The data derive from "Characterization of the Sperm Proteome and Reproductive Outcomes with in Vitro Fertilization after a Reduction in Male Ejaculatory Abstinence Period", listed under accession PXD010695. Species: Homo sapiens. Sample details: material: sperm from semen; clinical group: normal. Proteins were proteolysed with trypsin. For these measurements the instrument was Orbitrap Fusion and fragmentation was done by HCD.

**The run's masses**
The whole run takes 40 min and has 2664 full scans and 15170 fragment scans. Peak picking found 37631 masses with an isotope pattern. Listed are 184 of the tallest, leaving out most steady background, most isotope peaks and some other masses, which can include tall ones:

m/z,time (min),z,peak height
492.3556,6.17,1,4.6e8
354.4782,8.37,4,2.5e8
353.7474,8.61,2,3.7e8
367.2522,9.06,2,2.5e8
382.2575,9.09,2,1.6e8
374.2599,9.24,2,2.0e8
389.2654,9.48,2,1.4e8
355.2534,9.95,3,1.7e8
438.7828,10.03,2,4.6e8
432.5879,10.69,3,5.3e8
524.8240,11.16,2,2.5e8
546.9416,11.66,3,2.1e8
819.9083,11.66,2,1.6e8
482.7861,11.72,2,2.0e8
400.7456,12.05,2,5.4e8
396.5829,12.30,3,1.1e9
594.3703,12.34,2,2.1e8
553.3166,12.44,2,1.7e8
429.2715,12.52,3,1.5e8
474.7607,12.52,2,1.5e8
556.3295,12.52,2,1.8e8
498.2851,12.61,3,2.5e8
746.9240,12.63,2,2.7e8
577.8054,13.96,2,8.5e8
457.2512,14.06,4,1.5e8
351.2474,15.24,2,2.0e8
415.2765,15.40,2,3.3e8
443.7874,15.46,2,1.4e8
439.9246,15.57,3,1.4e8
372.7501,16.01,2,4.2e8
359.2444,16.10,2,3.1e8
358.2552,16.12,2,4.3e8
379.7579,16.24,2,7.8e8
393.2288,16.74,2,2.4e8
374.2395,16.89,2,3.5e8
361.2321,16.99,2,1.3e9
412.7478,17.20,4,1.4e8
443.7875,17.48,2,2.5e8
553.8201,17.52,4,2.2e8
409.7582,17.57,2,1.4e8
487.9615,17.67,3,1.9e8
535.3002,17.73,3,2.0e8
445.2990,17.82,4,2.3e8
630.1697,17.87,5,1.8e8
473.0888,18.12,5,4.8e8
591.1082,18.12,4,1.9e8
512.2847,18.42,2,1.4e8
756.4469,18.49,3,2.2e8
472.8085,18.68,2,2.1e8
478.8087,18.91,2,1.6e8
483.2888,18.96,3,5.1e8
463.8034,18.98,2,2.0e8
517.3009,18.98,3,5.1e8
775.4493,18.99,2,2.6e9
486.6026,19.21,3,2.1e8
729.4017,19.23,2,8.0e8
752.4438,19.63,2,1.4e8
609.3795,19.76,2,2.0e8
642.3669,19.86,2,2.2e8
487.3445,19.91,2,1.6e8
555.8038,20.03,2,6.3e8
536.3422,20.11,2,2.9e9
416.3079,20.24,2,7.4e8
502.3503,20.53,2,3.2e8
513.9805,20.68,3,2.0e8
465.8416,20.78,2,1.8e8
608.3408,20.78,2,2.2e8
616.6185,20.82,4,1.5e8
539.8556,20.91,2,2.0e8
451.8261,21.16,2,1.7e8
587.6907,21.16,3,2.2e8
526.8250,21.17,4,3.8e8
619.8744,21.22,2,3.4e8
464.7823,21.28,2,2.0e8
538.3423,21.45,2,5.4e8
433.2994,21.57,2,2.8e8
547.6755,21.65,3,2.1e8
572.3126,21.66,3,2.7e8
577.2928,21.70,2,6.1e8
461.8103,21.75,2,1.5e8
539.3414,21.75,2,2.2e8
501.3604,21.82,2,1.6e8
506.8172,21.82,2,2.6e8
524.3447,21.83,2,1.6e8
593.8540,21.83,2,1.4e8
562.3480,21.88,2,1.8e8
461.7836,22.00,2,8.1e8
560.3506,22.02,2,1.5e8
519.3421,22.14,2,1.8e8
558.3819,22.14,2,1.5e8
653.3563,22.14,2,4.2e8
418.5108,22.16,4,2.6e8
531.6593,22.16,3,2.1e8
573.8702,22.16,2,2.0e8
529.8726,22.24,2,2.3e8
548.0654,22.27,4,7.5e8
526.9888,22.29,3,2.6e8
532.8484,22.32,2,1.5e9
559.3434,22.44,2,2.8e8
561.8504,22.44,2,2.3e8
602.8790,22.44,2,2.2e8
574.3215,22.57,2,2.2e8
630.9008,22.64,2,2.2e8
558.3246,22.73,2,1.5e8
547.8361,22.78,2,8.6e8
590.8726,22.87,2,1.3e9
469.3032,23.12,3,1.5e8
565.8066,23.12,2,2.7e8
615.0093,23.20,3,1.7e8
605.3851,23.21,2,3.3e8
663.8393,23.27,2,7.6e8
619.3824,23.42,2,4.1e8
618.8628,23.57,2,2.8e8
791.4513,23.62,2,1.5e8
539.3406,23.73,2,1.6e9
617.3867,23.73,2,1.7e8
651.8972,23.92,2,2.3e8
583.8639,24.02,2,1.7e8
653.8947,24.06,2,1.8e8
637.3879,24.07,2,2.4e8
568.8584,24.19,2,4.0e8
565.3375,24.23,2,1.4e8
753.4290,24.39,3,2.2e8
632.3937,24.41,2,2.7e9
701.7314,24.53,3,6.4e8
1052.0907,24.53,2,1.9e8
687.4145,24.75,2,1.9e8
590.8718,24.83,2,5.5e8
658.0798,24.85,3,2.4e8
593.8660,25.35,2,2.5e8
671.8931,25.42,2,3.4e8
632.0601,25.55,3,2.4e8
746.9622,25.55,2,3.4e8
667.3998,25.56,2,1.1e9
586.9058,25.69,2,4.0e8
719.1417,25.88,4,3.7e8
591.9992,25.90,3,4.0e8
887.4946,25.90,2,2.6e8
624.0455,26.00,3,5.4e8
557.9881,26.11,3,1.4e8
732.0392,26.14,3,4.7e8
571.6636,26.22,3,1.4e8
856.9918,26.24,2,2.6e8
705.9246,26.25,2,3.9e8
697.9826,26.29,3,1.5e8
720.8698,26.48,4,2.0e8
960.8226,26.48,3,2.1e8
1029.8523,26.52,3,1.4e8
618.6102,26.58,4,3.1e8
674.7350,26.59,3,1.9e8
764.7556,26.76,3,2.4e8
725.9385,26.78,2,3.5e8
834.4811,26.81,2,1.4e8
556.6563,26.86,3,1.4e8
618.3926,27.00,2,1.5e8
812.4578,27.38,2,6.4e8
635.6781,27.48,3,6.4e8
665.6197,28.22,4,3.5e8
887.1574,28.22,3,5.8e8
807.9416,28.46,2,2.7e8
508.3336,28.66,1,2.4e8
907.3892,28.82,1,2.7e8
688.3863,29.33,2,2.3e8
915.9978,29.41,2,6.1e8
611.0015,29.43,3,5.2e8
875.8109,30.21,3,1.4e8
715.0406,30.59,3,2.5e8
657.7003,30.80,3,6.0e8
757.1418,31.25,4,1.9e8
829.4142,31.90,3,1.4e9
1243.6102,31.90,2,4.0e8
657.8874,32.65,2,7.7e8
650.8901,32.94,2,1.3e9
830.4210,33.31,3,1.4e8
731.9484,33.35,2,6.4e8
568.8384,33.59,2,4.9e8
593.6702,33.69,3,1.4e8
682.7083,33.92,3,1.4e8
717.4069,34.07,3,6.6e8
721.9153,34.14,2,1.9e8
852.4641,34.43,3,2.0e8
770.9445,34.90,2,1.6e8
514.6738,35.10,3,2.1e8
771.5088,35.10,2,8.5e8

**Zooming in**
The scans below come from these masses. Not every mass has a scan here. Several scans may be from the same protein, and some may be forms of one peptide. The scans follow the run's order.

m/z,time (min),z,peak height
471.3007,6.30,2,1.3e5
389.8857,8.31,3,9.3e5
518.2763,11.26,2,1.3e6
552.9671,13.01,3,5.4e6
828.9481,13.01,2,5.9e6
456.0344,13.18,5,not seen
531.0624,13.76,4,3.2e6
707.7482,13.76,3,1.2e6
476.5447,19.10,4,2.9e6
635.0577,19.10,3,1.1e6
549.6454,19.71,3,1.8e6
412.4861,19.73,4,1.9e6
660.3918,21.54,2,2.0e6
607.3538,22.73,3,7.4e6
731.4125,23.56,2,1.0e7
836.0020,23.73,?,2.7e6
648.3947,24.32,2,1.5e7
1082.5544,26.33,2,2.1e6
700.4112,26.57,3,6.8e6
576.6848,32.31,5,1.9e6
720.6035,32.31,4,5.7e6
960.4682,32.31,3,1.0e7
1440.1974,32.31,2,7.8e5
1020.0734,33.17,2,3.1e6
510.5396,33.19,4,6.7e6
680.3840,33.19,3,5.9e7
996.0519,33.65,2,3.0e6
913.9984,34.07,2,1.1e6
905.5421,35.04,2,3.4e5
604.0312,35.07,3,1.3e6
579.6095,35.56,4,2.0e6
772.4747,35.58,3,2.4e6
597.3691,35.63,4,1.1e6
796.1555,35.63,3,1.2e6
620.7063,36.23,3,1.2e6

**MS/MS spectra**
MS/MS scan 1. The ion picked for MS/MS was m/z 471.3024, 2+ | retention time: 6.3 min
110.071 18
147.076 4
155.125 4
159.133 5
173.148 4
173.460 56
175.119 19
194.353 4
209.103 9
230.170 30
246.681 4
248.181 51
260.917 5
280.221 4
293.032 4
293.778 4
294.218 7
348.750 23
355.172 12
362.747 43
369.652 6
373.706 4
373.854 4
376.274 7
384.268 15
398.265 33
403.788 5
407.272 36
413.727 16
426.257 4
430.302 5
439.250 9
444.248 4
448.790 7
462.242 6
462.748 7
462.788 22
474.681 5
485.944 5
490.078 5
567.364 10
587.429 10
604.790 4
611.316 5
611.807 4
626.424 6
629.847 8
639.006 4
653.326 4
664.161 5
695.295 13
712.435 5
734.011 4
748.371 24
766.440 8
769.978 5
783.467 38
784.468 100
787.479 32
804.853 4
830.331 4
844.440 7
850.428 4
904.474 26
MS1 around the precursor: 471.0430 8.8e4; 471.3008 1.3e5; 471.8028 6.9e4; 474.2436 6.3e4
Sequence: no peptide assigned

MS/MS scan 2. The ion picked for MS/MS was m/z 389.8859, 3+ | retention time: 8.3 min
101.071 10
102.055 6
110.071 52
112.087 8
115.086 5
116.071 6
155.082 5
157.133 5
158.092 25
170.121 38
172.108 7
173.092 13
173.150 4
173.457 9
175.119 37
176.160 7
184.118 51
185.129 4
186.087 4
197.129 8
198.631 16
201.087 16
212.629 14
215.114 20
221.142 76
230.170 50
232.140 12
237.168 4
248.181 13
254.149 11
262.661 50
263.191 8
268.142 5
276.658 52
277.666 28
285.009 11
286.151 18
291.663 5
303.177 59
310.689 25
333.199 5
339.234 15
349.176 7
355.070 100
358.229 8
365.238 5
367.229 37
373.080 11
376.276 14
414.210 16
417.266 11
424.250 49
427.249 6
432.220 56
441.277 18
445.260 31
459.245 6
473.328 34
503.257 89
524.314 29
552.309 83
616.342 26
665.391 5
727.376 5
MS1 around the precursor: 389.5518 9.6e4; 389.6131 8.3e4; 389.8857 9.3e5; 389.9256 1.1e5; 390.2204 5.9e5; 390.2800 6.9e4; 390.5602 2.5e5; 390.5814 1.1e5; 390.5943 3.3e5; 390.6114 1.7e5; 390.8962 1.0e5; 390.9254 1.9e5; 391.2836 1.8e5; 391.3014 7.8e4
Sequence: [TMT6plex]-HGQLAEAGR (0.99)
From: Probable E3 ubiquitin-protein ligase HERC1 (HERC1, Q15751)
Assigned peaks: 175.119 is y1 | 232.140 is y2 | 303.177 is y3 | 432.220 is y4 | 503.257 is y5 | 616.342 is y6 | 367.229 is b1 | 184.118 is b1(2+) | 424.250 is b2 | 212.629 is b2(2+) | 552.309 is b3 | 276.658 is b3(2+) | 665.391 is b4 | 333.199 is b4(2+) | 158.092 is y1-NH3 | 215.114 is y2-NH3 | 286.151 is y3-NH3 | 414.210 is y4-H2O | 727.376 is y7-NH3 | 268.142 is b3-NH3(2+) | 339.234 is a1 | 524.314 is a3 | 157.133 is internal LA-CO | 173.092 is internal AE-CO | 185.129 is internal LA | 186.087 is internal GQ | 201.087 is internal AE | 101.071 is immonium Q | 102.055 is immonium E | 110.071 is immonium H | 112.087 is immonium R-NH3 | 230.170 is whole tag

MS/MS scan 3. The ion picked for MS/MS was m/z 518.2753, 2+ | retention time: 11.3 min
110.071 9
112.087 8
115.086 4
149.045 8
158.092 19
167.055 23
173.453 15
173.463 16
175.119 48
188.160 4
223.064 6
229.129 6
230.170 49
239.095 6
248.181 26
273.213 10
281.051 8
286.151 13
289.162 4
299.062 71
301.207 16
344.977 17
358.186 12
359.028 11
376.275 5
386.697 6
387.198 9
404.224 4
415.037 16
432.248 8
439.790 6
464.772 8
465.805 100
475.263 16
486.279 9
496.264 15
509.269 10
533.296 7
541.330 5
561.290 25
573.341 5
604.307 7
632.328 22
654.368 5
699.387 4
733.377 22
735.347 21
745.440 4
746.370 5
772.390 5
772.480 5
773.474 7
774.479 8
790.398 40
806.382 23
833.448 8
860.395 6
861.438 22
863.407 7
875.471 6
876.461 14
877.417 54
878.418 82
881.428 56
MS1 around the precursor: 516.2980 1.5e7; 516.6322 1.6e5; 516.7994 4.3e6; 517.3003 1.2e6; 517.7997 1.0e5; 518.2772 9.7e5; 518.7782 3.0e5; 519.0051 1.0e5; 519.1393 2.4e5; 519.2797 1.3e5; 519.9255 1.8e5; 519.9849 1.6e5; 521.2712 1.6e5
Sequence: [TMT6plex]-AMEATGAR (0.99)
From: Probable E3 ubiquitin-protein ligase HERC1 (HERC1, Q15751)
Assigned peaks: 175.119 is y1 | 404.224 is y4 | 475.263 is y5 | 604.307 is y6 | 735.347 is y7 | 301.207 is b1 | 432.248 is b2 | 561.290 is b3 | 632.328 is b4 | 733.377 is b5 | 790.398 is b6 | 861.438 is b7 | 158.092 is y1-NH3 | 229.129 is y2-NH3 | 286.151 is y3-NH3 | 387.198 is y4-NH3 | 772.390 is b6-H2O | 273.213 is a1 | 533.296 is a3 | 509.269 is precursor-H2O(2+) | 112.087 is immonium R-NH3 | 230.170 is whole tag

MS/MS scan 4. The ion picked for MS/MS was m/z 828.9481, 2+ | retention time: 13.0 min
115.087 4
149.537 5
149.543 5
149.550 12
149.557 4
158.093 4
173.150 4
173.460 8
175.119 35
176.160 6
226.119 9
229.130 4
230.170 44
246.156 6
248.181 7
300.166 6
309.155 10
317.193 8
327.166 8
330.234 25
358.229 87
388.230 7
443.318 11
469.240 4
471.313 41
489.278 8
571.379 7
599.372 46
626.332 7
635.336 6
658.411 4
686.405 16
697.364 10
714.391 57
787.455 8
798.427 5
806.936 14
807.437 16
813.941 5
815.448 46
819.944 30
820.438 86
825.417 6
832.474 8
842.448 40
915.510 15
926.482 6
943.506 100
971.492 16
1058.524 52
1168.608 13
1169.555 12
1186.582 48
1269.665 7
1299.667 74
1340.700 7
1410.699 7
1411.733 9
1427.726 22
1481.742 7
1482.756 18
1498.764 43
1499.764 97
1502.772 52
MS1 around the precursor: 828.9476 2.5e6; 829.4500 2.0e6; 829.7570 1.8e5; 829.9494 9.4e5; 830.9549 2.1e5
Sequence: [TMT6plex]-QLQSEQPQTAAAR (0.99)
From: V-type proton ATPase subunit H (ATP6V1H, Q9UI12)
Assigned peaks: 175.119 is y1 | 246.156 is y2 | 317.193 is y3 | 388.230 is y4 | 489.278 is y5 | 714.391 is y7 | 842.448 is y8 | 971.492 is y9 | 1058.524 is y10 | 1186.582 is y11 | 1299.667 is y12 | 358.229 is b1 | 471.313 is b2 | 599.372 is b3 | 686.405 is b4 | 815.448 is b5 | 943.506 is b6 | 1168.608 is b8 | 1269.665 is b9 | 1340.700 is b10 | 1411.733 is b11 | 158.093 is y1-NH3 | 229.130 is y2-NH3 | 300.166 is y3-NH3 | 697.364 is y7-NH3 | 825.417 is y8-NH3 | 1169.555 is y11-NH3 | 798.427 is b5-NH3 | 926.482 is b6-NH3 | 330.234 is a1 | 443.318 is a2 | 571.379 is a3 | 658.411 is a4 | 787.455 is a5 | 915.510 is a6 | 819.944 is precursor-H2O(2+) | 820.438 is precursor-NH3(2+) | 226.119 is internal QP | 309.155 is internal PQT-H2O | 327.166 is internal PQT | 469.240 is internal PQTAA | 230.170 is whole tag

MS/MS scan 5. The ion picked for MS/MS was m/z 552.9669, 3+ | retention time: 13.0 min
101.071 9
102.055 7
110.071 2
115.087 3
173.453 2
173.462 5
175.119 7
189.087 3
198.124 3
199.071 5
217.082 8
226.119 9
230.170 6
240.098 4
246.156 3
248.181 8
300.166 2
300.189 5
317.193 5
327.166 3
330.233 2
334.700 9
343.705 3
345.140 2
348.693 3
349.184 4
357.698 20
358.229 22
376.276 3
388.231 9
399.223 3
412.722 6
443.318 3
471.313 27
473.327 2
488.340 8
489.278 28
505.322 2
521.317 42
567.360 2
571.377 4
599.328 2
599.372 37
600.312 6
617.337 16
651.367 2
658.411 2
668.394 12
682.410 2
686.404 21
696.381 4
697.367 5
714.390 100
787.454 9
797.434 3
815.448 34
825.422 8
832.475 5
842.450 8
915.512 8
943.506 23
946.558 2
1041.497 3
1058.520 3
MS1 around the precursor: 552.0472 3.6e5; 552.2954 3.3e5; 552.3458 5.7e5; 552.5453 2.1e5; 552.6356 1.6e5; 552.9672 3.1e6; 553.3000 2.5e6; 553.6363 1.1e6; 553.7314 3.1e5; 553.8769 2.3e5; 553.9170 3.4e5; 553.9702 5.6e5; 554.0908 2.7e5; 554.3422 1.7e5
The same neutral mass as scan 4, at another charge and at about the same time. The peaks in common include that scan's y1, y2, y3, y4, y5, y7, y8 and y10.
Sequence: [TMT6plex]-QLQSEQPQTAAAR (0.99)
From: V-type proton ATPase subunit H (ATP6V1H, Q9UI12)
Assigned peaks: 175.119 is y1 | 246.156 is y2 | 317.193 is y3 | 388.231 is y4 | 489.278 is y5 | 617.337 is y6 | 714.390 is y7 | 357.698 is y7(2+) | 842.450 is y8 | 1058.520 is y10 | 358.229 is b1 | 471.313 is b2 | 599.372 is b3 | 686.404 is b4 | 815.448 is b5 | 943.506 is b6 | 300.166 is y3-NH3 | 599.328 is y6-H2O | 600.312 is y6-NH3 | 696.381 is y7-H2O | 697.367 is y7-NH3 | 348.693 is y7-H2O(2+) | 349.184 is y7-NH3(2+) | 825.422 is y8-NH3 | 412.722 is y8-H2O(2+) | 1041.497 is y10-NH3 | 668.394 is b4-H2O | 797.434 is b5-H2O | 330.233 is a1 | 443.318 is a2 | 571.377 is a3 | 658.411 is a4 | 787.454 is a5 | 915.512 is a6 | 189.087 is internal SE-CO | 198.124 is internal QP-CO | 199.071 is internal SE-H2O | 217.082 is internal SE | 226.119 is internal QP | 327.166 is internal PQT | 345.140 is internal QSE | 101.071 is immonium Q | 102.055 is immonium E | 230.170 is whole tag

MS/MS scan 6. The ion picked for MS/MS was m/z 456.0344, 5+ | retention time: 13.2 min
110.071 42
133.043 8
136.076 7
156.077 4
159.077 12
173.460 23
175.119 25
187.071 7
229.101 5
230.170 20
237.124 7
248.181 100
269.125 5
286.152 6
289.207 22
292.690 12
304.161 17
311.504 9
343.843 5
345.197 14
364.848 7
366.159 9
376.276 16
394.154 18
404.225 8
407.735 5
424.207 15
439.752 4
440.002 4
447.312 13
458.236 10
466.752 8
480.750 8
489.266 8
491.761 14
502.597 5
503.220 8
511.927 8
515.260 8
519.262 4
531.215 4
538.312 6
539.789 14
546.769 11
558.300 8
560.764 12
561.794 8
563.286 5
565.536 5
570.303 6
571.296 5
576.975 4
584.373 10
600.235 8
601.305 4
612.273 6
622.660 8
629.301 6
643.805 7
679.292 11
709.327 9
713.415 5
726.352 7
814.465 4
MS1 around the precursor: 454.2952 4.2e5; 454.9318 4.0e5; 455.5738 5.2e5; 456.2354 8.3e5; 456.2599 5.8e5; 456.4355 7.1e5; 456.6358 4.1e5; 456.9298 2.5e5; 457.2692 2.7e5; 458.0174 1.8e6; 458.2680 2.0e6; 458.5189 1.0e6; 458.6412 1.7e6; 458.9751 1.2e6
Sequence: not identified

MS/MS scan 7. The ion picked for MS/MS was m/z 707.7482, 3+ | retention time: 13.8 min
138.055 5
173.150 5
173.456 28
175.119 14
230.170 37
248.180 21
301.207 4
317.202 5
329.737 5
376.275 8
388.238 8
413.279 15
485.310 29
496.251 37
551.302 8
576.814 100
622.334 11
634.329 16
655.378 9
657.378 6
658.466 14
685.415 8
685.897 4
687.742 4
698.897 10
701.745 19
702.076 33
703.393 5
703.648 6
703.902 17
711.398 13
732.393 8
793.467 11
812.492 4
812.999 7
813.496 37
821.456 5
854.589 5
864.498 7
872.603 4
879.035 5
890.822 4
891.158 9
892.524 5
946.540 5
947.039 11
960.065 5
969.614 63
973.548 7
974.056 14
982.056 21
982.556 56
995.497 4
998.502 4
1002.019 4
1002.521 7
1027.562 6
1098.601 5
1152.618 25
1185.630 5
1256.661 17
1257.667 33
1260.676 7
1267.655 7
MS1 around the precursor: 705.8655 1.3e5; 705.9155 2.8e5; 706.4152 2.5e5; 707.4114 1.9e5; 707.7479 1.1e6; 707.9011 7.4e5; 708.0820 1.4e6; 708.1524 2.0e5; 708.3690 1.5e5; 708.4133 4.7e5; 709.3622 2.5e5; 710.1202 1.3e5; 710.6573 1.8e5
Sequence: [TMT6plex]-AK[TMT6plex]PVN[Deamidated]SK[TMT6plex]PDSAYR (0.99)
From: Fatty acid CoA ligase Acsl3 (ACSL3, O95573)
Assigned peaks: 175.119 is y1 | 496.251 is y4 | 1152.618 is y8 | 576.814 is y8(2+) | 1267.655 is y9 | 634.329 is y9(2+) | 732.393 is y11(2+) | 301.207 is b1 | 658.466 is b2 | 329.737 is b2(2+) | 854.589 is b4 | 969.614 is b5 | 485.310 is b5(2+) | 813.496 is b9(2+) | 892.524 is b11(2+) | 974.056 is b12(2+) | 701.745 is precursor-H2O(3+) | 702.076 is precursor-NH3(3+) | 657.378 is internal N[Deamidated]SK[TMT6plex]P | 230.170 is whole tag

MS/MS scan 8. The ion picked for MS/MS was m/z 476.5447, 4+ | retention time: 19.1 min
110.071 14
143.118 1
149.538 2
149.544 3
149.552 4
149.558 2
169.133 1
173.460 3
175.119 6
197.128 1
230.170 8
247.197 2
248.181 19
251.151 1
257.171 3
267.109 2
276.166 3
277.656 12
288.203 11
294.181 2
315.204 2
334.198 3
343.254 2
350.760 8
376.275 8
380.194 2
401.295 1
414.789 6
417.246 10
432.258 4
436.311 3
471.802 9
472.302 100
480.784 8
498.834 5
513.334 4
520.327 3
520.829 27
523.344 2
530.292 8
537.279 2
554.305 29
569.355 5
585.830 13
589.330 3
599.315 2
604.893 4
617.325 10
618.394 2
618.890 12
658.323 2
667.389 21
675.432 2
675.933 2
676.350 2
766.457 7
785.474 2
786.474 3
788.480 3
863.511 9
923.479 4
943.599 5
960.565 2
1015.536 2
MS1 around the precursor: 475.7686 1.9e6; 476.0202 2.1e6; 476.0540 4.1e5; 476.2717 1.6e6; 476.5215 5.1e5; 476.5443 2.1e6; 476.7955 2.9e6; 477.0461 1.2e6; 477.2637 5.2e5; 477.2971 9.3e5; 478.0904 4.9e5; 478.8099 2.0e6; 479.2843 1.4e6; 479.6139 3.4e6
Sequence: [TMT6plex]-LK[TMT6plex]QDPPVIHELR (0.99)
From: DnaJ homolog subfamily B member 4 (DNAJB4, Q9UDY4)
Assigned peaks: 175.119 is y1 | 288.203 is y2 | 417.246 is y3 | 554.305 is y4 | 277.656 is y4(2+) | 667.389 is y5 | 334.198 is y5(2+) | 766.457 is y6 | 863.511 is y7 | 432.258 is y7(2+) | 960.565 is y8 | 480.784 is y8(2+) | 343.254 is b1 | 350.760 is b2(2+) | 414.789 is b3(2+) | 943.599 is b4 | 472.302 is b4(2+) | 520.829 is b5(2+) | 569.355 is b6(2+) | 618.890 is b7(2+) | 675.432 is b8(2+) | 537.279 is y4-NH3 | 169.133 is internal PV-CO | 197.128 is internal PV | 251.151 is internal IH | 267.109 is internal HE | 294.181 is internal PPV | 380.194 is internal IHE | 110.071 is immonium H | 230.170 is whole tag | 675.933 is b8(2+) iso1

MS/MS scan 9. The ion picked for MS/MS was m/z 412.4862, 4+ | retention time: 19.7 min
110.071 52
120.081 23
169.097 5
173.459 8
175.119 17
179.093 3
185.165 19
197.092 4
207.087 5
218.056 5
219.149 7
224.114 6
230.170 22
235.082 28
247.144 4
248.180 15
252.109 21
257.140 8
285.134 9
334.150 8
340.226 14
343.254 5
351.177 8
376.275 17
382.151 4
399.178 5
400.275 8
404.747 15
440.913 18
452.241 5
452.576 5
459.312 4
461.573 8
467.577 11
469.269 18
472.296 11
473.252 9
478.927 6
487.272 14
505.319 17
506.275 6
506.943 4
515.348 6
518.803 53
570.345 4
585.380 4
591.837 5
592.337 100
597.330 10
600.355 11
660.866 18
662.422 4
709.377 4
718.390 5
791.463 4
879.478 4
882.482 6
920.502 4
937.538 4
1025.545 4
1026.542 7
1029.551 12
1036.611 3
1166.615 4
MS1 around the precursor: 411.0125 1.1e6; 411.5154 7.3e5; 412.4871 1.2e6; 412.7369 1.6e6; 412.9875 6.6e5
Sequence: LVNHFVEEFK[TMT6plex]R (0.99)
From: Heat shock 70 kDa protein 1A (HSPA1A, P0DMV8)
Assigned peaks: 175.119 is y1 | 340.226 is y3(2+) | 404.747 is y4(2+) | 937.538 is y5 | 469.269 is y5(2+) | 518.803 is y6(2+) | 592.337 is y7(2+) | 660.866 is y8(2+) | 440.913 is y8(3+) | 478.927 is y9(3+) | 515.348 is y2-NH3 | 662.422 is y3-NH3 | 791.463 is y4-NH3 | 920.502 is y5-NH3 | 709.377 is y9-NH3(2+) | 185.165 is a2 | 219.149 is internal FV-CO | 224.114 is internal NH-CO | 247.144 is internal FV | 252.109 is internal NH | 257.140 is internal HF-CO | 285.134 is internal HF | 351.177 is internal VNH | 399.178 is internal NHF | 110.071 is immonium H | 120.081 is immonium F | 230.170 is whole tag

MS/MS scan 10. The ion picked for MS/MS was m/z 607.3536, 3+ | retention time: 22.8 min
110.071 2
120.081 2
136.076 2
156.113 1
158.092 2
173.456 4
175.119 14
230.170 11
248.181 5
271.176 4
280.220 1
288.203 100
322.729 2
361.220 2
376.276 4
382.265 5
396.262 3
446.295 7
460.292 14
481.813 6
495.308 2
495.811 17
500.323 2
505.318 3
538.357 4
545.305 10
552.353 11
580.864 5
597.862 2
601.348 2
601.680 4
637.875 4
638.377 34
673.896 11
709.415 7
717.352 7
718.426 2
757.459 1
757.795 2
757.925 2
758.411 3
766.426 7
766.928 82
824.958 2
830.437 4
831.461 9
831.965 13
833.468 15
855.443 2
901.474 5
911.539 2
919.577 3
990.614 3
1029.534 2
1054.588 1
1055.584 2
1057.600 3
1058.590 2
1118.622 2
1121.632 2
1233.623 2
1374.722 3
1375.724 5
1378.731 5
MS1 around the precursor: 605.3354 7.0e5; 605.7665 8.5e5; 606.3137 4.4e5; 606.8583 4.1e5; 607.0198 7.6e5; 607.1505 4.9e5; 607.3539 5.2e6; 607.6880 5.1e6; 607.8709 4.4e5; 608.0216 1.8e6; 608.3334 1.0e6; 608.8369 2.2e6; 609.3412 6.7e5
Sequence: [TMT6plex]-K[TMT6plex]GFQALGDAADIR (0.99)
From: Metalloproteinase inhibitor 1 (TIMP1, P01033)
Assigned peaks: 175.119 is y1 | 288.203 is y2 | 545.305 is y5 | 717.352 is y7 | 830.437 is y8 | 901.474 is y9 | 1029.534 is y10 | 1233.623 is y12 | 322.729 is b2(2+) | 396.262 is b3(2+) | 919.577 is b4 | 460.292 is b4(2+) | 990.614 is b5 | 495.811 is b5(2+) | 552.353 is b6(2+) | 580.864 is b7(2+) | 638.377 is b8(2+) | 673.896 is b9(2+) | 709.415 is b10(2+) | 766.928 is b11(2+) | 158.092 is y1-NH3 | 271.176 is y2-NH3 | 757.925 is b11-H2O(2+) | 758.411 is b11-NH3(2+) | 601.348 is precursor-H2O(3+) | 601.680 is precursor-NH3(3+) | 120.081 is immonium F | 230.170 is whole tag

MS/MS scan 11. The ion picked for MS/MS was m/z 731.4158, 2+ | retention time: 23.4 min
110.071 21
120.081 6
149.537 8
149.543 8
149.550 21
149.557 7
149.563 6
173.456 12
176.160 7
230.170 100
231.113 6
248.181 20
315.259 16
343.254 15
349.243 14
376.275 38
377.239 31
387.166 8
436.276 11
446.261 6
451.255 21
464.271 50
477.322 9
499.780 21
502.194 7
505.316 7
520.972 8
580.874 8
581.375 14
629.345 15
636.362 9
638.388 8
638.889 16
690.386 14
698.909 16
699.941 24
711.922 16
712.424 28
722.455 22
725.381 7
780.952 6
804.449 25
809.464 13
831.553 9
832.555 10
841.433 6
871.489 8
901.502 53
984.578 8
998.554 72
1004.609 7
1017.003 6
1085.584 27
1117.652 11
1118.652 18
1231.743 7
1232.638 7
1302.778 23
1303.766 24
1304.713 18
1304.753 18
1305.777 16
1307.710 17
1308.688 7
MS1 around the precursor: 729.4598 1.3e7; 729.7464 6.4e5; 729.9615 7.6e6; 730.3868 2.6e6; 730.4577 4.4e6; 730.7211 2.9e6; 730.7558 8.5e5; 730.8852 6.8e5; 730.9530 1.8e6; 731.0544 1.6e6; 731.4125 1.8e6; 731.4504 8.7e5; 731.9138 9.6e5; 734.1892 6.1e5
Sequence: [TMT6plex]-FSPPPAMEK[TMT6plex] (0.99)
From: Pseudouridine-5'-phosphatase (PUDP, Q08623)
Assigned peaks: 376.275 is y1 | 505.316 is y2 | 636.362 is y3 | 804.449 is y5 | 901.502 is y6 | 451.255 is y6(2+) | 998.554 is y7 | 499.780 is y7(2+) | 1085.584 is y8 | 377.239 is b1 | 464.271 is b2 | 446.261 is b2-H2O | 349.243 is a1 | 436.276 is a2 | 120.081 is immonium F | 230.170 is whole tag

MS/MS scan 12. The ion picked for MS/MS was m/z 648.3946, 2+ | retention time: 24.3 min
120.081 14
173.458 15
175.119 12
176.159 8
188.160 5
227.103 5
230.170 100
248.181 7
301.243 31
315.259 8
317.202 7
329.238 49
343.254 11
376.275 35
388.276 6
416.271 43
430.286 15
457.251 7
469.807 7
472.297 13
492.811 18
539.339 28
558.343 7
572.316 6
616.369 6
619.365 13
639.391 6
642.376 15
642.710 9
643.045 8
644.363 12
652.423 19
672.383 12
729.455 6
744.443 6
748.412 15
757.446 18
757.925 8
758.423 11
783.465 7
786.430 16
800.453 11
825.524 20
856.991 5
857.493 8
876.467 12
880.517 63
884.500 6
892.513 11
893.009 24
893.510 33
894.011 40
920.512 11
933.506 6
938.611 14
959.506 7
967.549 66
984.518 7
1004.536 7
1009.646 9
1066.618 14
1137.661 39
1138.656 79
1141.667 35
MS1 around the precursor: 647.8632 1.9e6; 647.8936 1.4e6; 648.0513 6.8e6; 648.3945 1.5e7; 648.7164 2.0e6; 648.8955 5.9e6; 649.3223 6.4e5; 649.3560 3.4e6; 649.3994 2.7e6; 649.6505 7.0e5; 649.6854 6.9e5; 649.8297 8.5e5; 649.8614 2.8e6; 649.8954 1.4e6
Sequence: [TMT6plex]-VSPMLYK[TMT6plex] (0.99)
From: Cullin-4A (CUL4A, Q13619)
Assigned peaks: 376.275 is y1 | 539.339 is y2 | 652.423 is y3 | 783.465 is y4 | 880.517 is y5 | 967.549 is y6 | 329.238 is b1 | 416.271 is b2 | 644.363 is b4 | 757.446 is b5 | 920.512 is b6 | 301.243 is a1 | 388.276 is a2 | 616.369 is a4 | 729.455 is a5 | 892.513 is a6 | 639.391 is precursor-H2O(2+) | 230.170 is whole tag

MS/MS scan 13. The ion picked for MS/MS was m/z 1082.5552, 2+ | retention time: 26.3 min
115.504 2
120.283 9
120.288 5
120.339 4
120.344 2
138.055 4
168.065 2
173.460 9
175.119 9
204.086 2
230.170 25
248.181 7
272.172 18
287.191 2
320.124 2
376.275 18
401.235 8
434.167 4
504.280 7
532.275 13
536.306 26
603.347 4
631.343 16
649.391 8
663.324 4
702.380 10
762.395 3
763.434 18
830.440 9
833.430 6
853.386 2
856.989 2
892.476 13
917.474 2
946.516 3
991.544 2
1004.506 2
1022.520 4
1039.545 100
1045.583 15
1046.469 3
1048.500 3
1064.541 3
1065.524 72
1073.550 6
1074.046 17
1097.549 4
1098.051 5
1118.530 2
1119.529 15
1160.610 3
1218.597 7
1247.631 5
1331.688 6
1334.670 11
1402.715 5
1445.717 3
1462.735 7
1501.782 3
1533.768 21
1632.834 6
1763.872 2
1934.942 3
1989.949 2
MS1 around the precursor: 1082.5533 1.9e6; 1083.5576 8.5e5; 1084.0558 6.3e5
Sequence: [TMT6plex]-GNMVAQSSDVIAVC[Carbamidomethyl]QSLR (0.99)
From: MMS19 nucleotide excision repair protein homolog (MMS19, Q96T76)
Assigned peaks: 175.119 is y1 | 663.324 is y5 | 762.395 is y6 | 833.430 is y7 | 946.516 is y8 | 1045.583 is y9 | 1160.610 is y10 | 1247.631 is y11 | 1334.670 is y12 | 1462.735 is y13 | 1533.768 is y14 | 1632.834 is y15 | 1763.872 is y16 | 287.191 is b1 | 401.235 is b2 | 532.275 is b3 | 631.343 is b4 | 702.380 is b5 | 830.440 is b6 | 917.474 is b7 | 1004.506 is b8 | 1119.529 is b9 | 1218.597 is b10 | 1331.688 is b11 | 1402.715 is b12 | 1501.782 is b13 | 1445.717 is y13-NH3 | 504.280 is a3 | 603.347 is a4 | 1073.550 is precursor-H2O(2+) | 1074.046 is precursor-NH3(2+) | 230.170 is whole tag

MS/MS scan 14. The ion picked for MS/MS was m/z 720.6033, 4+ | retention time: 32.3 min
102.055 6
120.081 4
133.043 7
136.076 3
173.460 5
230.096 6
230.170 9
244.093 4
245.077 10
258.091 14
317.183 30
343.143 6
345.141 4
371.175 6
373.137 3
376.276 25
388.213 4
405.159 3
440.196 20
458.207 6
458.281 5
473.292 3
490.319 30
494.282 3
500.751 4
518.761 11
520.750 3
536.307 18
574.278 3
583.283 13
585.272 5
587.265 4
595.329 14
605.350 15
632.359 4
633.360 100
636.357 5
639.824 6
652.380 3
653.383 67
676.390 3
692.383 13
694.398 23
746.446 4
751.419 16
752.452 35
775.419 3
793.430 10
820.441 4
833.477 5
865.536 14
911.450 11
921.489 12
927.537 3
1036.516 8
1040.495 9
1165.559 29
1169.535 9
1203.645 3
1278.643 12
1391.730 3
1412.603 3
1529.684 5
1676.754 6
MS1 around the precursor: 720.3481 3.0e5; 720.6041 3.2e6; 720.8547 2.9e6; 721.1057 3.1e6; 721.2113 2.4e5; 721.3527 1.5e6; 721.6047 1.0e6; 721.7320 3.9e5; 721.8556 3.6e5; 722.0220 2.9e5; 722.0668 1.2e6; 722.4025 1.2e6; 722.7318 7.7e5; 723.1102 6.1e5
Sequence: [TMT6plex]-TYTVGC[Carbamidomethyl]EEC[Carbamidomethyl]TVFPC[Carbamidomethyl]LSIPC[Carbamidomethyl]K[TMT6plex] (0.99)
From: Metalloproteinase inhibitor 1 (TIMP1, P01033)
Assigned peaks: 376.276 is y1 | 536.307 is y2 | 633.360 is y3 | 317.183 is y3(2+) | 746.446 is y4 | 833.477 is y5 | 1203.645 is y8 | 494.282 is b2 | 595.329 is b3 | 694.398 is b4 | 751.419 is b5 | 911.450 is b6 | 1040.495 is b7 | 1169.535 is b8 | 1529.684 is b11 | 1676.754 is b12 | 676.390 is b4-H2O | 1412.603 is b10-H2O | 371.175 is internal PC[Carbamidomethyl]L | 405.159 is internal FPC[Carbamidomethyl] | 458.207 is internal PC[Carbamidomethyl]LS | 102.055 is immonium E | 120.081 is immonium F | 133.043 is immonium C(cam) | 136.076 is immonium Y | 230.170 is whole tag

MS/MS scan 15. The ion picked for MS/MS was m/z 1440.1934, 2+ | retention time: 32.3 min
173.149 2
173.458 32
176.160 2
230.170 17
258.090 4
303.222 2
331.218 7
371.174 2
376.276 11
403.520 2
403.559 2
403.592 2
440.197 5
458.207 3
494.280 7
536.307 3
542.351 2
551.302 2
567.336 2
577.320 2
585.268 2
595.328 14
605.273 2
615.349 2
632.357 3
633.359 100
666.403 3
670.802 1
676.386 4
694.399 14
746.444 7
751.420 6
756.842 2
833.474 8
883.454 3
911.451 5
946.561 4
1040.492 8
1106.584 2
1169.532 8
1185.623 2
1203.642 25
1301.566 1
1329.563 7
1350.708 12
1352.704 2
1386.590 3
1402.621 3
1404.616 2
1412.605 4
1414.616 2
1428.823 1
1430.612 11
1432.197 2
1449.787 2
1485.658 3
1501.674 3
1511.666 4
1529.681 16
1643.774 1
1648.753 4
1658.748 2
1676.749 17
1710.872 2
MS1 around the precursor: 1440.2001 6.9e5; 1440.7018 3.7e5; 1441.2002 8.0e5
The same neutral mass as scan 14, at another charge and at about the same time. Shared peaks include that scan's b11, b12, y1, y2, y3, y4, y5 and y8.
Sequence: [TMT6plex]-TYTVGC[Carbamidomethyl]EEC[Carbamidomethyl]TVFPC[Carbamidomethyl]LSIPC[Carbamidomethyl]K[TMT6plex] (0.99)
From: Metalloproteinase inhibitor 1 (TIMP1, P01033)
Assigned peaks: 376.276 is y1 | 536.307 is y2 | 633.359 is y3 | 746.444 is y4 | 833.474 is y5 | 946.561 is y6 | 1106.584 is y7 | 1203.642 is y8 | 1350.708 is y9 | 1449.787 is y10 | 1710.872 is y12 | 331.218 is b1 | 494.280 is b2 | 595.328 is b3 | 694.399 is b4 | 751.420 is b5 | 911.451 is b6 | 1040.492 is b7 | 1169.532 is b8 | 1329.563 is b9 | 1430.612 is b10 | 1529.681 is b11 | 1676.749 is b12 | 615.349 is y3-H2O | 1185.623 is y8-H2O | 577.320 is b3-H2O | 676.386 is b4-H2O | 1412.605 is b10-H2O | 1511.666 is b11-H2O | 1658.748 is b12-H2O | 303.222 is a1 | 567.336 is a3 | 666.403 is a4 | 883.454 is a6 | 1301.566 is a9 | 1402.621 is a10 | 1648.753 is a12 | 258.090 is internal PC[Carbamidomethyl] | 371.174 is internal PC[Carbamidomethyl]L | 458.207 is internal PC[Carbamidomethyl]LS | 230.170 is whole tag

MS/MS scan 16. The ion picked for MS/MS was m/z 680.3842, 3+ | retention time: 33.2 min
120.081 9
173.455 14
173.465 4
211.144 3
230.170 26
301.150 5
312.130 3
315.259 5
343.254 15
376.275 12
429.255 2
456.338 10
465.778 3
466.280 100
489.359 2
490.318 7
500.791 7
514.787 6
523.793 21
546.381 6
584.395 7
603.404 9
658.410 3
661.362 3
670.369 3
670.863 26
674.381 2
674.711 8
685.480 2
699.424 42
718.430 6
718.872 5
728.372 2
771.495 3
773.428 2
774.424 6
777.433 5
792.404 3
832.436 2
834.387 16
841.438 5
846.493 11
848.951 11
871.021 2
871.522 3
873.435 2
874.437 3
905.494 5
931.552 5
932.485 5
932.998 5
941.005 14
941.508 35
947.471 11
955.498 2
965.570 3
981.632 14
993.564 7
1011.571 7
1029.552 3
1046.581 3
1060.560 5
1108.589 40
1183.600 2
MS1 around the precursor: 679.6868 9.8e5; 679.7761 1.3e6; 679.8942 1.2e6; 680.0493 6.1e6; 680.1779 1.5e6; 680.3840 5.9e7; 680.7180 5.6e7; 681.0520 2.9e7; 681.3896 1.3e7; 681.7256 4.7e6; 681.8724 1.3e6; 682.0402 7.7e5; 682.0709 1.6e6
Sequence: [TMT6plex]-LLQDFFN[Deamidated]GRDLNK[TMT6plex] (0.99)
From: Heat shock 70 kDa protein 1A (HSPA1A, P0DMV8)
Assigned peaks: 376.275 is y1 | 490.318 is y2 | 603.404 is y3 | 718.430 is y4 | 931.552 is y6 | 466.280 is y6(2+) | 1046.581 is y7 | 523.793 is y7(2+) | 670.863 is y9(2+) | 728.372 is y10(2+) | 792.404 is y11(2+) | 848.951 is y12(2+) | 343.254 is b1 | 456.338 is b2 | 584.395 is b3 | 699.424 is b4 | 846.493 is b5 | 993.564 is b6 | 1108.589 is b7 | 661.362 is b9(2+) | 718.872 is b10(2+) | 832.436 is b12(2+) | 429.255 is y5-NH3(2+) | 1029.552 is y7-NH3 | 514.787 is y7-H2O(2+) | 315.259 is a1 | 965.570 is a6 | 674.381 is precursor-H2O(3+) | 674.711 is precursor-NH3(3+) | 120.081 is immonium F | 230.170 is whole tag

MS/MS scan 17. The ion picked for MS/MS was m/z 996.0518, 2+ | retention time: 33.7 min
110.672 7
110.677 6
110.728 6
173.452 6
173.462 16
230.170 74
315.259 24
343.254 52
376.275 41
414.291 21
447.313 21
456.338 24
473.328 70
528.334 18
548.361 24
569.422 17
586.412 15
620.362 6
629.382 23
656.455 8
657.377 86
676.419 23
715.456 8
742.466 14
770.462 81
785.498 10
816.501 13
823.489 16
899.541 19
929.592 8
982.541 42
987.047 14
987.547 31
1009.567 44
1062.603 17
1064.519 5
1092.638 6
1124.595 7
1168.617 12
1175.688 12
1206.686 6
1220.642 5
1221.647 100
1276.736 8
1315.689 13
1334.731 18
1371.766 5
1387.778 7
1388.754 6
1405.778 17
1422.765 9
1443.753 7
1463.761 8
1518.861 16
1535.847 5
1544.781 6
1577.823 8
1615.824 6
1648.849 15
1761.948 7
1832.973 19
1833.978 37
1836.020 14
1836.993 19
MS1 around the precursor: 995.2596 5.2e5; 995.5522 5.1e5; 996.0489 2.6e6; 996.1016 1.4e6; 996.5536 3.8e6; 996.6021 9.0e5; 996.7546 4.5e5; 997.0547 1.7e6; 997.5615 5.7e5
Sequence: [TMT6plex]-LANELPDWFQTAK[TMT6plex] (0.99)
From: Tight junction protein 2 (TJP2, Q9UDY2)
Assigned peaks: 376.275 is y1 | 447.313 is y2 | 548.361 is y3 | 676.419 is y4 | 823.489 is y5 | 1009.567 is y6 | 1124.595 is y7 | 1221.647 is y8 | 1334.731 is y9 | 1463.761 is y10 | 1577.823 is y11 | 1648.849 is y12 | 343.254 is b1 | 414.291 is b2 | 528.334 is b3 | 657.377 is b4 | 770.462 is b5 | 982.541 is b7 | 1168.617 is b8 | 1315.689 is b9 | 1443.753 is b10 | 1615.824 is b12 | 315.259 is a1 | 629.382 is a4 | 742.466 is a5 | 987.047 is precursor-H2O(2+) | 987.547 is precursor-NH3(2+) | 230.170 is whole tag

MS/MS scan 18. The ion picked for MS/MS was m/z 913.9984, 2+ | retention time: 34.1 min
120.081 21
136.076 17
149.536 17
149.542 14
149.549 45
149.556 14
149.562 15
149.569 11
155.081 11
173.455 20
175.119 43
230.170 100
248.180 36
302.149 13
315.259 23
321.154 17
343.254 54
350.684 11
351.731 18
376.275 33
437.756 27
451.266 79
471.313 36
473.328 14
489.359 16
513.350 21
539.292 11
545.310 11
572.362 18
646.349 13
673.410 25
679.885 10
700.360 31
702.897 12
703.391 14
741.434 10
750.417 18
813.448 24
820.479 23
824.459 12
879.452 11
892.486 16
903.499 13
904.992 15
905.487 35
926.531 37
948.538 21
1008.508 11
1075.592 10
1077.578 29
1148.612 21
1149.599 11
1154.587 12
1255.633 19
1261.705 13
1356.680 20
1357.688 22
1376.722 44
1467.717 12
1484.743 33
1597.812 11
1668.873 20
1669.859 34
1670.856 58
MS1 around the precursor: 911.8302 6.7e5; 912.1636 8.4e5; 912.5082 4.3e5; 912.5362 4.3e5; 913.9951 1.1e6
Sequence: [TMT6plex]-LQTTFQEALDLYR (0.99)
From: WD repeat-containing protein 62 (WDR62, O43379)
Assigned peaks: 175.119 is y1 | 451.266 is y3 | 750.417 is y6 | 879.452 is y7 | 1154.587 is y9 | 1255.633 is y10 | 1356.680 is y11 | 1484.743 is y12 | 343.254 is b1 | 471.313 is b2 | 572.362 is b3 | 673.410 is b4 | 820.479 is b5 | 948.538 is b6 | 1077.578 is b7 | 1148.612 is b8 | 1261.705 is b9 | 1376.722 is b10 | 321.154 is y2-NH3 | 1467.717 is y12-NH3 | 315.259 is a1 | 904.992 is precursor-H2O(2+) | 905.487 is precursor-NH3(2+) | 120.081 is immonium F | 136.076 is immonium Y | 230.170 is whole tag | 1357.688 is y11 iso1

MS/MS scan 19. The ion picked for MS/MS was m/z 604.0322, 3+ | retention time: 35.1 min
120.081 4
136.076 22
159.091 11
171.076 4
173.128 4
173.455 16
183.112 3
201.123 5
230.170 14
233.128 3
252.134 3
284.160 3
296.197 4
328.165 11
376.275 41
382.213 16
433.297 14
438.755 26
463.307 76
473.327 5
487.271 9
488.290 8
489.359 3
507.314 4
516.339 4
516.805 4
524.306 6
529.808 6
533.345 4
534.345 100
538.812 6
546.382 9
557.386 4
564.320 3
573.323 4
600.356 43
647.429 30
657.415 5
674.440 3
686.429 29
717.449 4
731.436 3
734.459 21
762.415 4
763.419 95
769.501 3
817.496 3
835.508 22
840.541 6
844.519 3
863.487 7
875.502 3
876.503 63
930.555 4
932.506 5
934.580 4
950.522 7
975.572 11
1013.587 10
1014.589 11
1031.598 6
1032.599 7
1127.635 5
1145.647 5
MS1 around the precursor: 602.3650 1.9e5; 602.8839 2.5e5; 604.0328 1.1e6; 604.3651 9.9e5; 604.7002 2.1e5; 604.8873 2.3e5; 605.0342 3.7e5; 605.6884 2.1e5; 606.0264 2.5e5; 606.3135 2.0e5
Sequence: [TMT6plex]-DAAIYLVTSLASK[TMT6plex] (0.99)
From: Exportin-2 (CSE1L, P55060)
Assigned peaks: 376.275 is y1 | 463.307 is y2 | 534.345 is y3 | 647.429 is y4 | 734.459 is y5 | 835.508 is y6 | 934.580 is y7 | 487.271 is b3 | 600.356 is b4 | 763.419 is b5 | 876.503 is b6 | 975.572 is b7 | 516.339 is y3-H2O | 817.496 is y6-H2O | 1145.647 is b9-H2O | 173.128 is internal VT-CO | 183.112 is internal VT-H2O | 201.123 is internal VT | 136.076 is immonium Y | 230.170 is whole tag

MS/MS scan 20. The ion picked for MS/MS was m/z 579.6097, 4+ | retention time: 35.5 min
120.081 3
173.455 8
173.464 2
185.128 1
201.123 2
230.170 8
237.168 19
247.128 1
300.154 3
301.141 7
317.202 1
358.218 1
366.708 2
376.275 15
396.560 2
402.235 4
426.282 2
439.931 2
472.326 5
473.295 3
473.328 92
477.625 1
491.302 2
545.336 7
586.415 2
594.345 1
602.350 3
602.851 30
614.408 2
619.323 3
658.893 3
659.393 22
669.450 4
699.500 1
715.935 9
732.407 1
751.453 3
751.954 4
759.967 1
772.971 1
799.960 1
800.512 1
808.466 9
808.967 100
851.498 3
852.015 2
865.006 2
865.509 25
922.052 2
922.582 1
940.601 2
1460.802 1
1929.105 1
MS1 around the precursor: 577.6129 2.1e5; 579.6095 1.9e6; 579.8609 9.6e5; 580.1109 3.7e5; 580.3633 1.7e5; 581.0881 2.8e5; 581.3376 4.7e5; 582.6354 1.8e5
Sequence: [TMT6plex]-SSTNLK[TMT6plex]DILADLIPK[TMT6plex] (0.99)
From: Citrate synthase, mitochondrial (CS, O75390)
Assigned peaks: 376.275 is y1 | 473.328 is y2 | 237.168 is y2(2+) | 586.415 is y3 | 699.500 is y4 | 317.202 is b1 | 619.323 is b4 | 732.407 is b5 | 545.336 is b6(2+) | 602.851 is b7(2+) | 659.393 is b8(2+) | 715.935 is b9(2+) | 751.453 is b10(2+) | 808.967 is b11(2+) | 865.509 is b12(2+) | 922.052 is b13(2+) | 799.960 is b11-H2O(2+) | 185.128 is internal LA | 300.154 is internal LAD | 473.295 is internal K[TMT6plex]D | 230.170 is whole tag | 751.954 is b10(2+) iso1

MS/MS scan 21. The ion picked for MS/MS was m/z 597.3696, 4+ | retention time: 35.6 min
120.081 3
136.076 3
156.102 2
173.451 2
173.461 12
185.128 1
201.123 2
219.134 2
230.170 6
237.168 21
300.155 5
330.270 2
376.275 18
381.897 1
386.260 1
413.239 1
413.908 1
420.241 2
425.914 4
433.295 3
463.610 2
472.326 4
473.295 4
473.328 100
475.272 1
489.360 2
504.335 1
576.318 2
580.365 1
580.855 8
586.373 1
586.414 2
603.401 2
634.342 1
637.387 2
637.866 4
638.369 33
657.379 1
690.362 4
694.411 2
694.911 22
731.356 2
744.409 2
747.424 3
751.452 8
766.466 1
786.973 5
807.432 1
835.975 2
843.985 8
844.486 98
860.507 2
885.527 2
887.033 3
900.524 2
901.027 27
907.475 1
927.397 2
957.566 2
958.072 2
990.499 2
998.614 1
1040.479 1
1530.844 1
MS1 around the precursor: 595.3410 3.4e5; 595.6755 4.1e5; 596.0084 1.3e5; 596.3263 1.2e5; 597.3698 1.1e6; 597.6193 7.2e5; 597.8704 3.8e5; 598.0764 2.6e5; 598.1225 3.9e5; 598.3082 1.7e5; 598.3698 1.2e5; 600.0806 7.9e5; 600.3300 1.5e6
Compared with scan 20, the neutral mass is about 71.04 Da heavier. The peaks in common include scan 20's y1, y2, y2(2+) and y3. Shifted by that mass, divided by the ion's charge: that scan's b4 to 690.362 (b5 here), b6(2+) to 580.855 (b7(2+) here), b7(2+) to 638.369 (b8(2+) here), b8(2+) to 694.911 (b9(2+) here), b9(2+) to 751.452 (b10(2+) here).
Sequence: [TMT6plex]-ASSTNLK[TMT6plex]DILADLIPK[TMT6plex] (0.99)
From: Citrate synthase, mitochondrial (CS, O75390)
Assigned peaks: 376.275 is y1 | 473.328 is y2 | 237.168 is y2(2+) | 586.414 is y3 | 475.272 is b3 | 576.318 is b4 | 690.362 is b5 | 580.855 is b7(2+) | 638.369 is b8(2+) | 694.911 is b9(2+) | 751.452 is b10(2+) | 786.973 is b11(2+) | 844.486 is b12(2+) | 901.027 is b13(2+) | 957.566 is b14(2+) | 835.975 is b12-NH3(2+) | 185.128 is internal LA | 300.155 is internal LAD | 413.239 is internal DILA | 473.295 is internal K[TMT6plex]D | 586.373 is internal LK[TMT6plex]D | 230.170 is whole tag | 958.072 is b14(2+) iso1

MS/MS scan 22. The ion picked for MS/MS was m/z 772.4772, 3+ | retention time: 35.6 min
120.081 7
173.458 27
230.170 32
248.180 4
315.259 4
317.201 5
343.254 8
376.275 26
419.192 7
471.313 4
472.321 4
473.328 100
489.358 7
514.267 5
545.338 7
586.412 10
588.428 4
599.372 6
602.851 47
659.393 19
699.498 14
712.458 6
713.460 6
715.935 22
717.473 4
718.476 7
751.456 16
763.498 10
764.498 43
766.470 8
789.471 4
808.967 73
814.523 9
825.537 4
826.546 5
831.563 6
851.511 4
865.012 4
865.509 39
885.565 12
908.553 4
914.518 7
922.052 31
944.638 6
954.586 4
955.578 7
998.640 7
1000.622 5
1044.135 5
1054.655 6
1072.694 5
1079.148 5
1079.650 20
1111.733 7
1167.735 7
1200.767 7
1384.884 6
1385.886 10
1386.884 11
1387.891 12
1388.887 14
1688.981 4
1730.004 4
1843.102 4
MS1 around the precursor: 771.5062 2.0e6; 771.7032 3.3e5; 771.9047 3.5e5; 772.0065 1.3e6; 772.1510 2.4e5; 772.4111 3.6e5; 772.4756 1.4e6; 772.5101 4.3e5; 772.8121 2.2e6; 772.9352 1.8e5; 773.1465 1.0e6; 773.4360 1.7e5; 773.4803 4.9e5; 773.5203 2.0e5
Same neutral mass as scan 20, in a different charge state and at about the same time. The peaks in common include that scan's b10(2+), b11(2+), b12(2+), b13(2+), y1, y2, y3 and y4.
Sequence: [TMT6plex]-SSTNLK[TMT6plex]DILADLIPK[TMT6plex] (0.99)
From: Citrate synthase, mitochondrial (CS, O75390)
Assigned peaks: 376.275 is y1 | 473.328 is y2 | 586.412 is y3 | 699.498 is y4 | 814.523 is y5 | 885.565 is y6 | 998.640 is y7 | 1111.733 is y8 | 317.201 is b1 | 545.338 is b6(2+) | 602.851 is b7(2+) | 659.393 is b8(2+) | 715.935 is b9(2+) | 751.456 is b10(2+) | 808.967 is b11(2+) | 1730.004 is b12 | 865.509 is b12(2+) | 1843.102 is b13 | 922.052 is b13(2+) | 766.470 is precursor-H2O(3+) | 230.170 is whole tag

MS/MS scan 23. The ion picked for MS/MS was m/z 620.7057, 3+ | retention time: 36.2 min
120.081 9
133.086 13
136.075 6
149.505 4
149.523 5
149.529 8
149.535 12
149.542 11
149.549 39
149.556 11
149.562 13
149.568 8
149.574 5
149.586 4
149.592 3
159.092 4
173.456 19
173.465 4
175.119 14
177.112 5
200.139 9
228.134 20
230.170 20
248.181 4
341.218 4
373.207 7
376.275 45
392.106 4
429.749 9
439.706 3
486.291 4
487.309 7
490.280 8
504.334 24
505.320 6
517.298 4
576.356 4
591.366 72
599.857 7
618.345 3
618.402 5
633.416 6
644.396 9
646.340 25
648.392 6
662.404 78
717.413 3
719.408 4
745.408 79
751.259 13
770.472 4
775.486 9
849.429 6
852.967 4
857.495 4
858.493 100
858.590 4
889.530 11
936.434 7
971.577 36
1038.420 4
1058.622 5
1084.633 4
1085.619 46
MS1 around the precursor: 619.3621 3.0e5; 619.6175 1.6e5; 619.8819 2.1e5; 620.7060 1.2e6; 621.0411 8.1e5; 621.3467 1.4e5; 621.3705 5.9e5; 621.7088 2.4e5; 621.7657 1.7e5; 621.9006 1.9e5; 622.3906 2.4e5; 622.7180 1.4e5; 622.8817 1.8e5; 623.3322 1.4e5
Sequence: [TMT6plex]-WTEVLLNIASQK[TMT6plex] (0.99)
From: Probable E3 ubiquitin-protein ligase HERC1 (HERC1, Q15751)
Assigned peaks: 376.275 is y1 | 504.334 is y2 | 591.366 is y3 | 662.404 is y4 | 775.486 is y5 | 889.530 is y6 | 517.298 is b2 | 646.340 is b3 | 745.408 is b4 | 858.493 is b5 | 971.577 is b6 | 1085.619 is b7 | 487.309 is y2-NH3 | 644.396 is y4-H2O | 618.345 is a3 | 717.413 is a4 | 200.139 is internal LN-CO | 228.134 is internal LN | 341.218 is internal LLN | 159.092 is immonium W | 230.170 is whole tag

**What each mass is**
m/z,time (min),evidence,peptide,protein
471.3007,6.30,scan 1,not assigned,-
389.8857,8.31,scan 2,[TMT6plex]-HGQLAEAGR,HERC1
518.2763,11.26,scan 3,[TMT6plex]-AMEATGAR,HERC1
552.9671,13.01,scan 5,[TMT6plex]-QLQSEQPQTAAAR,ATP6V1H
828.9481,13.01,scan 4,[TMT6plex]-QLQSEQPQTAAAR,ATP6V1H
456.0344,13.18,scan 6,not assigned,-
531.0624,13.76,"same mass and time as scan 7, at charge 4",[TMT6plex]-AK[TMT6plex]PVN[Deamidated]SK[TMT6plex]PDSAYR,ACSL3
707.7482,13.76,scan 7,[TMT6plex]-AK[TMT6plex]PVN[Deamidated]SK[TMT6plex]PDSAYR,ACSL3
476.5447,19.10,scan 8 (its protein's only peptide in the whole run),[TMT6plex]-LK[TMT6plex]QDPPVIHELR,DNAJB4 (rests on one peptide)
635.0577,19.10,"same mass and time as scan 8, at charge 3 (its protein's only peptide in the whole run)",[TMT6plex]-LK[TMT6plex]QDPPVIHELR,DNAJB4 (rests on one peptide)
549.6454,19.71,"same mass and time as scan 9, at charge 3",LVNHFVEEFK[TMT6plex]R,HSPA1A
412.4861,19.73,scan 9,LVNHFVEEFK[TMT6plex]R,HSPA1A
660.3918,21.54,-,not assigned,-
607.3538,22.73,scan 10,[TMT6plex]-K[TMT6plex]GFQALGDAADIR,TIMP1
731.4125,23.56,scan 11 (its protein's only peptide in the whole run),[TMT6plex]-FSPPPAMEK[TMT6plex],PUDP (rests on one peptide)
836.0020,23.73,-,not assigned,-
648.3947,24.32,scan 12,[TMT6plex]-VSPMLYK[TMT6plex],CUL4A
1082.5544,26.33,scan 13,[TMT6plex]-GNMVAQSSDVIAVC[Carbamidomethyl]QSLR,MMS19
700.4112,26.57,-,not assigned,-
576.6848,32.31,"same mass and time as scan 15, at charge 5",[TMT6plex]-TYTVGC[Carbamidomethyl]EEC[Carbamidomethyl]TVFPC[Carbamidomethyl]LSIPC[Carbamidomethyl]K[TMT6plex],TIMP1
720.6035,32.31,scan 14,[TMT6plex]-TYTVGC[Carbamidomethyl]EEC[Carbamidomethyl]TVFPC[Carbamidomethyl]LSIPC[Carbamidomethyl]K[TMT6plex],TIMP1
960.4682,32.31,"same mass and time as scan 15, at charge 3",[TMT6plex]-TYTVGC[Carbamidomethyl]EEC[Carbamidomethyl]TVFPC[Carbamidomethyl]LSIPC[Carbamidomethyl]K[TMT6plex],TIMP1
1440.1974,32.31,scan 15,[TMT6plex]-TYTVGC[Carbamidomethyl]EEC[Carbamidomethyl]TVFPC[Carbamidomethyl]LSIPC[Carbamidomethyl]K[TMT6plex],TIMP1
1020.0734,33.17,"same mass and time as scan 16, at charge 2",[TMT6plex]-LLQDFFN[Deamidated]GRDLNK[TMT6plex],HSPA1A
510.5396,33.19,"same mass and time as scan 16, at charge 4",[TMT6plex]-LLQDFFN[Deamidated]GRDLNK[TMT6plex],HSPA1A
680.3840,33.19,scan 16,[TMT6plex]-LLQDFFN[Deamidated]GRDLNK[TMT6plex],HSPA1A
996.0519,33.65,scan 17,[TMT6plex]-LANELPDWFQTAK[TMT6plex],TJP2
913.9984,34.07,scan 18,[TMT6plex]-LQTTFQEALDLYR,WDR62
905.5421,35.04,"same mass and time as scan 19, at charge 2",[TMT6plex]-DAAIYLVTSLASK[TMT6plex],CSE1L
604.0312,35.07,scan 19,[TMT6plex]-DAAIYLVTSLASK[TMT6plex],CSE1L
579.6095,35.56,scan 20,[TMT6plex]-SSTNLK[TMT6plex]DILADLIPK[TMT6plex],CS
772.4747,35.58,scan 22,[TMT6plex]-SSTNLK[TMT6plex]DILADLIPK[TMT6plex],CS
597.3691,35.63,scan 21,[TMT6plex]-ASSTNLK[TMT6plex]DILADLIPK[TMT6plex],CS
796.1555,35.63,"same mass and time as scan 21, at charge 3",[TMT6plex]-ASSTNLK[TMT6plex]DILADLIPK[TMT6plex],CS
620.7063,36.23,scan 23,[TMT6plex]-WTEVLLNIASQK[TMT6plex],HERC1

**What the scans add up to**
- Scans 2, 3 and 23: 3 peptides of Probable E3 ubiquitin-protein ligase HERC1 (HERC1, Q15751). These scans cover residues 1929-1940, 2770-2777 and 4007-4015 of its 4861 residues.
- Scans 9 and 16: 2 peptides of Heat shock 70 kDa protein 1A (HSPA1A, P0DMV8). These scans cover residues 237-247 and 349-361 of its 641 residues.
- Scans 10, 14 and 15: 2 peptides of Metalloproteinase inhibitor 1 (TIMP1, P01033). These scans cover residues 70-82 and 142-161 of its 207 residues.
- Scans 20, 21 and 22: 2 peptides of Citrate synthase, mitochondrial (CS, O75390). These scans cover residues 28-43 of its 466 residues.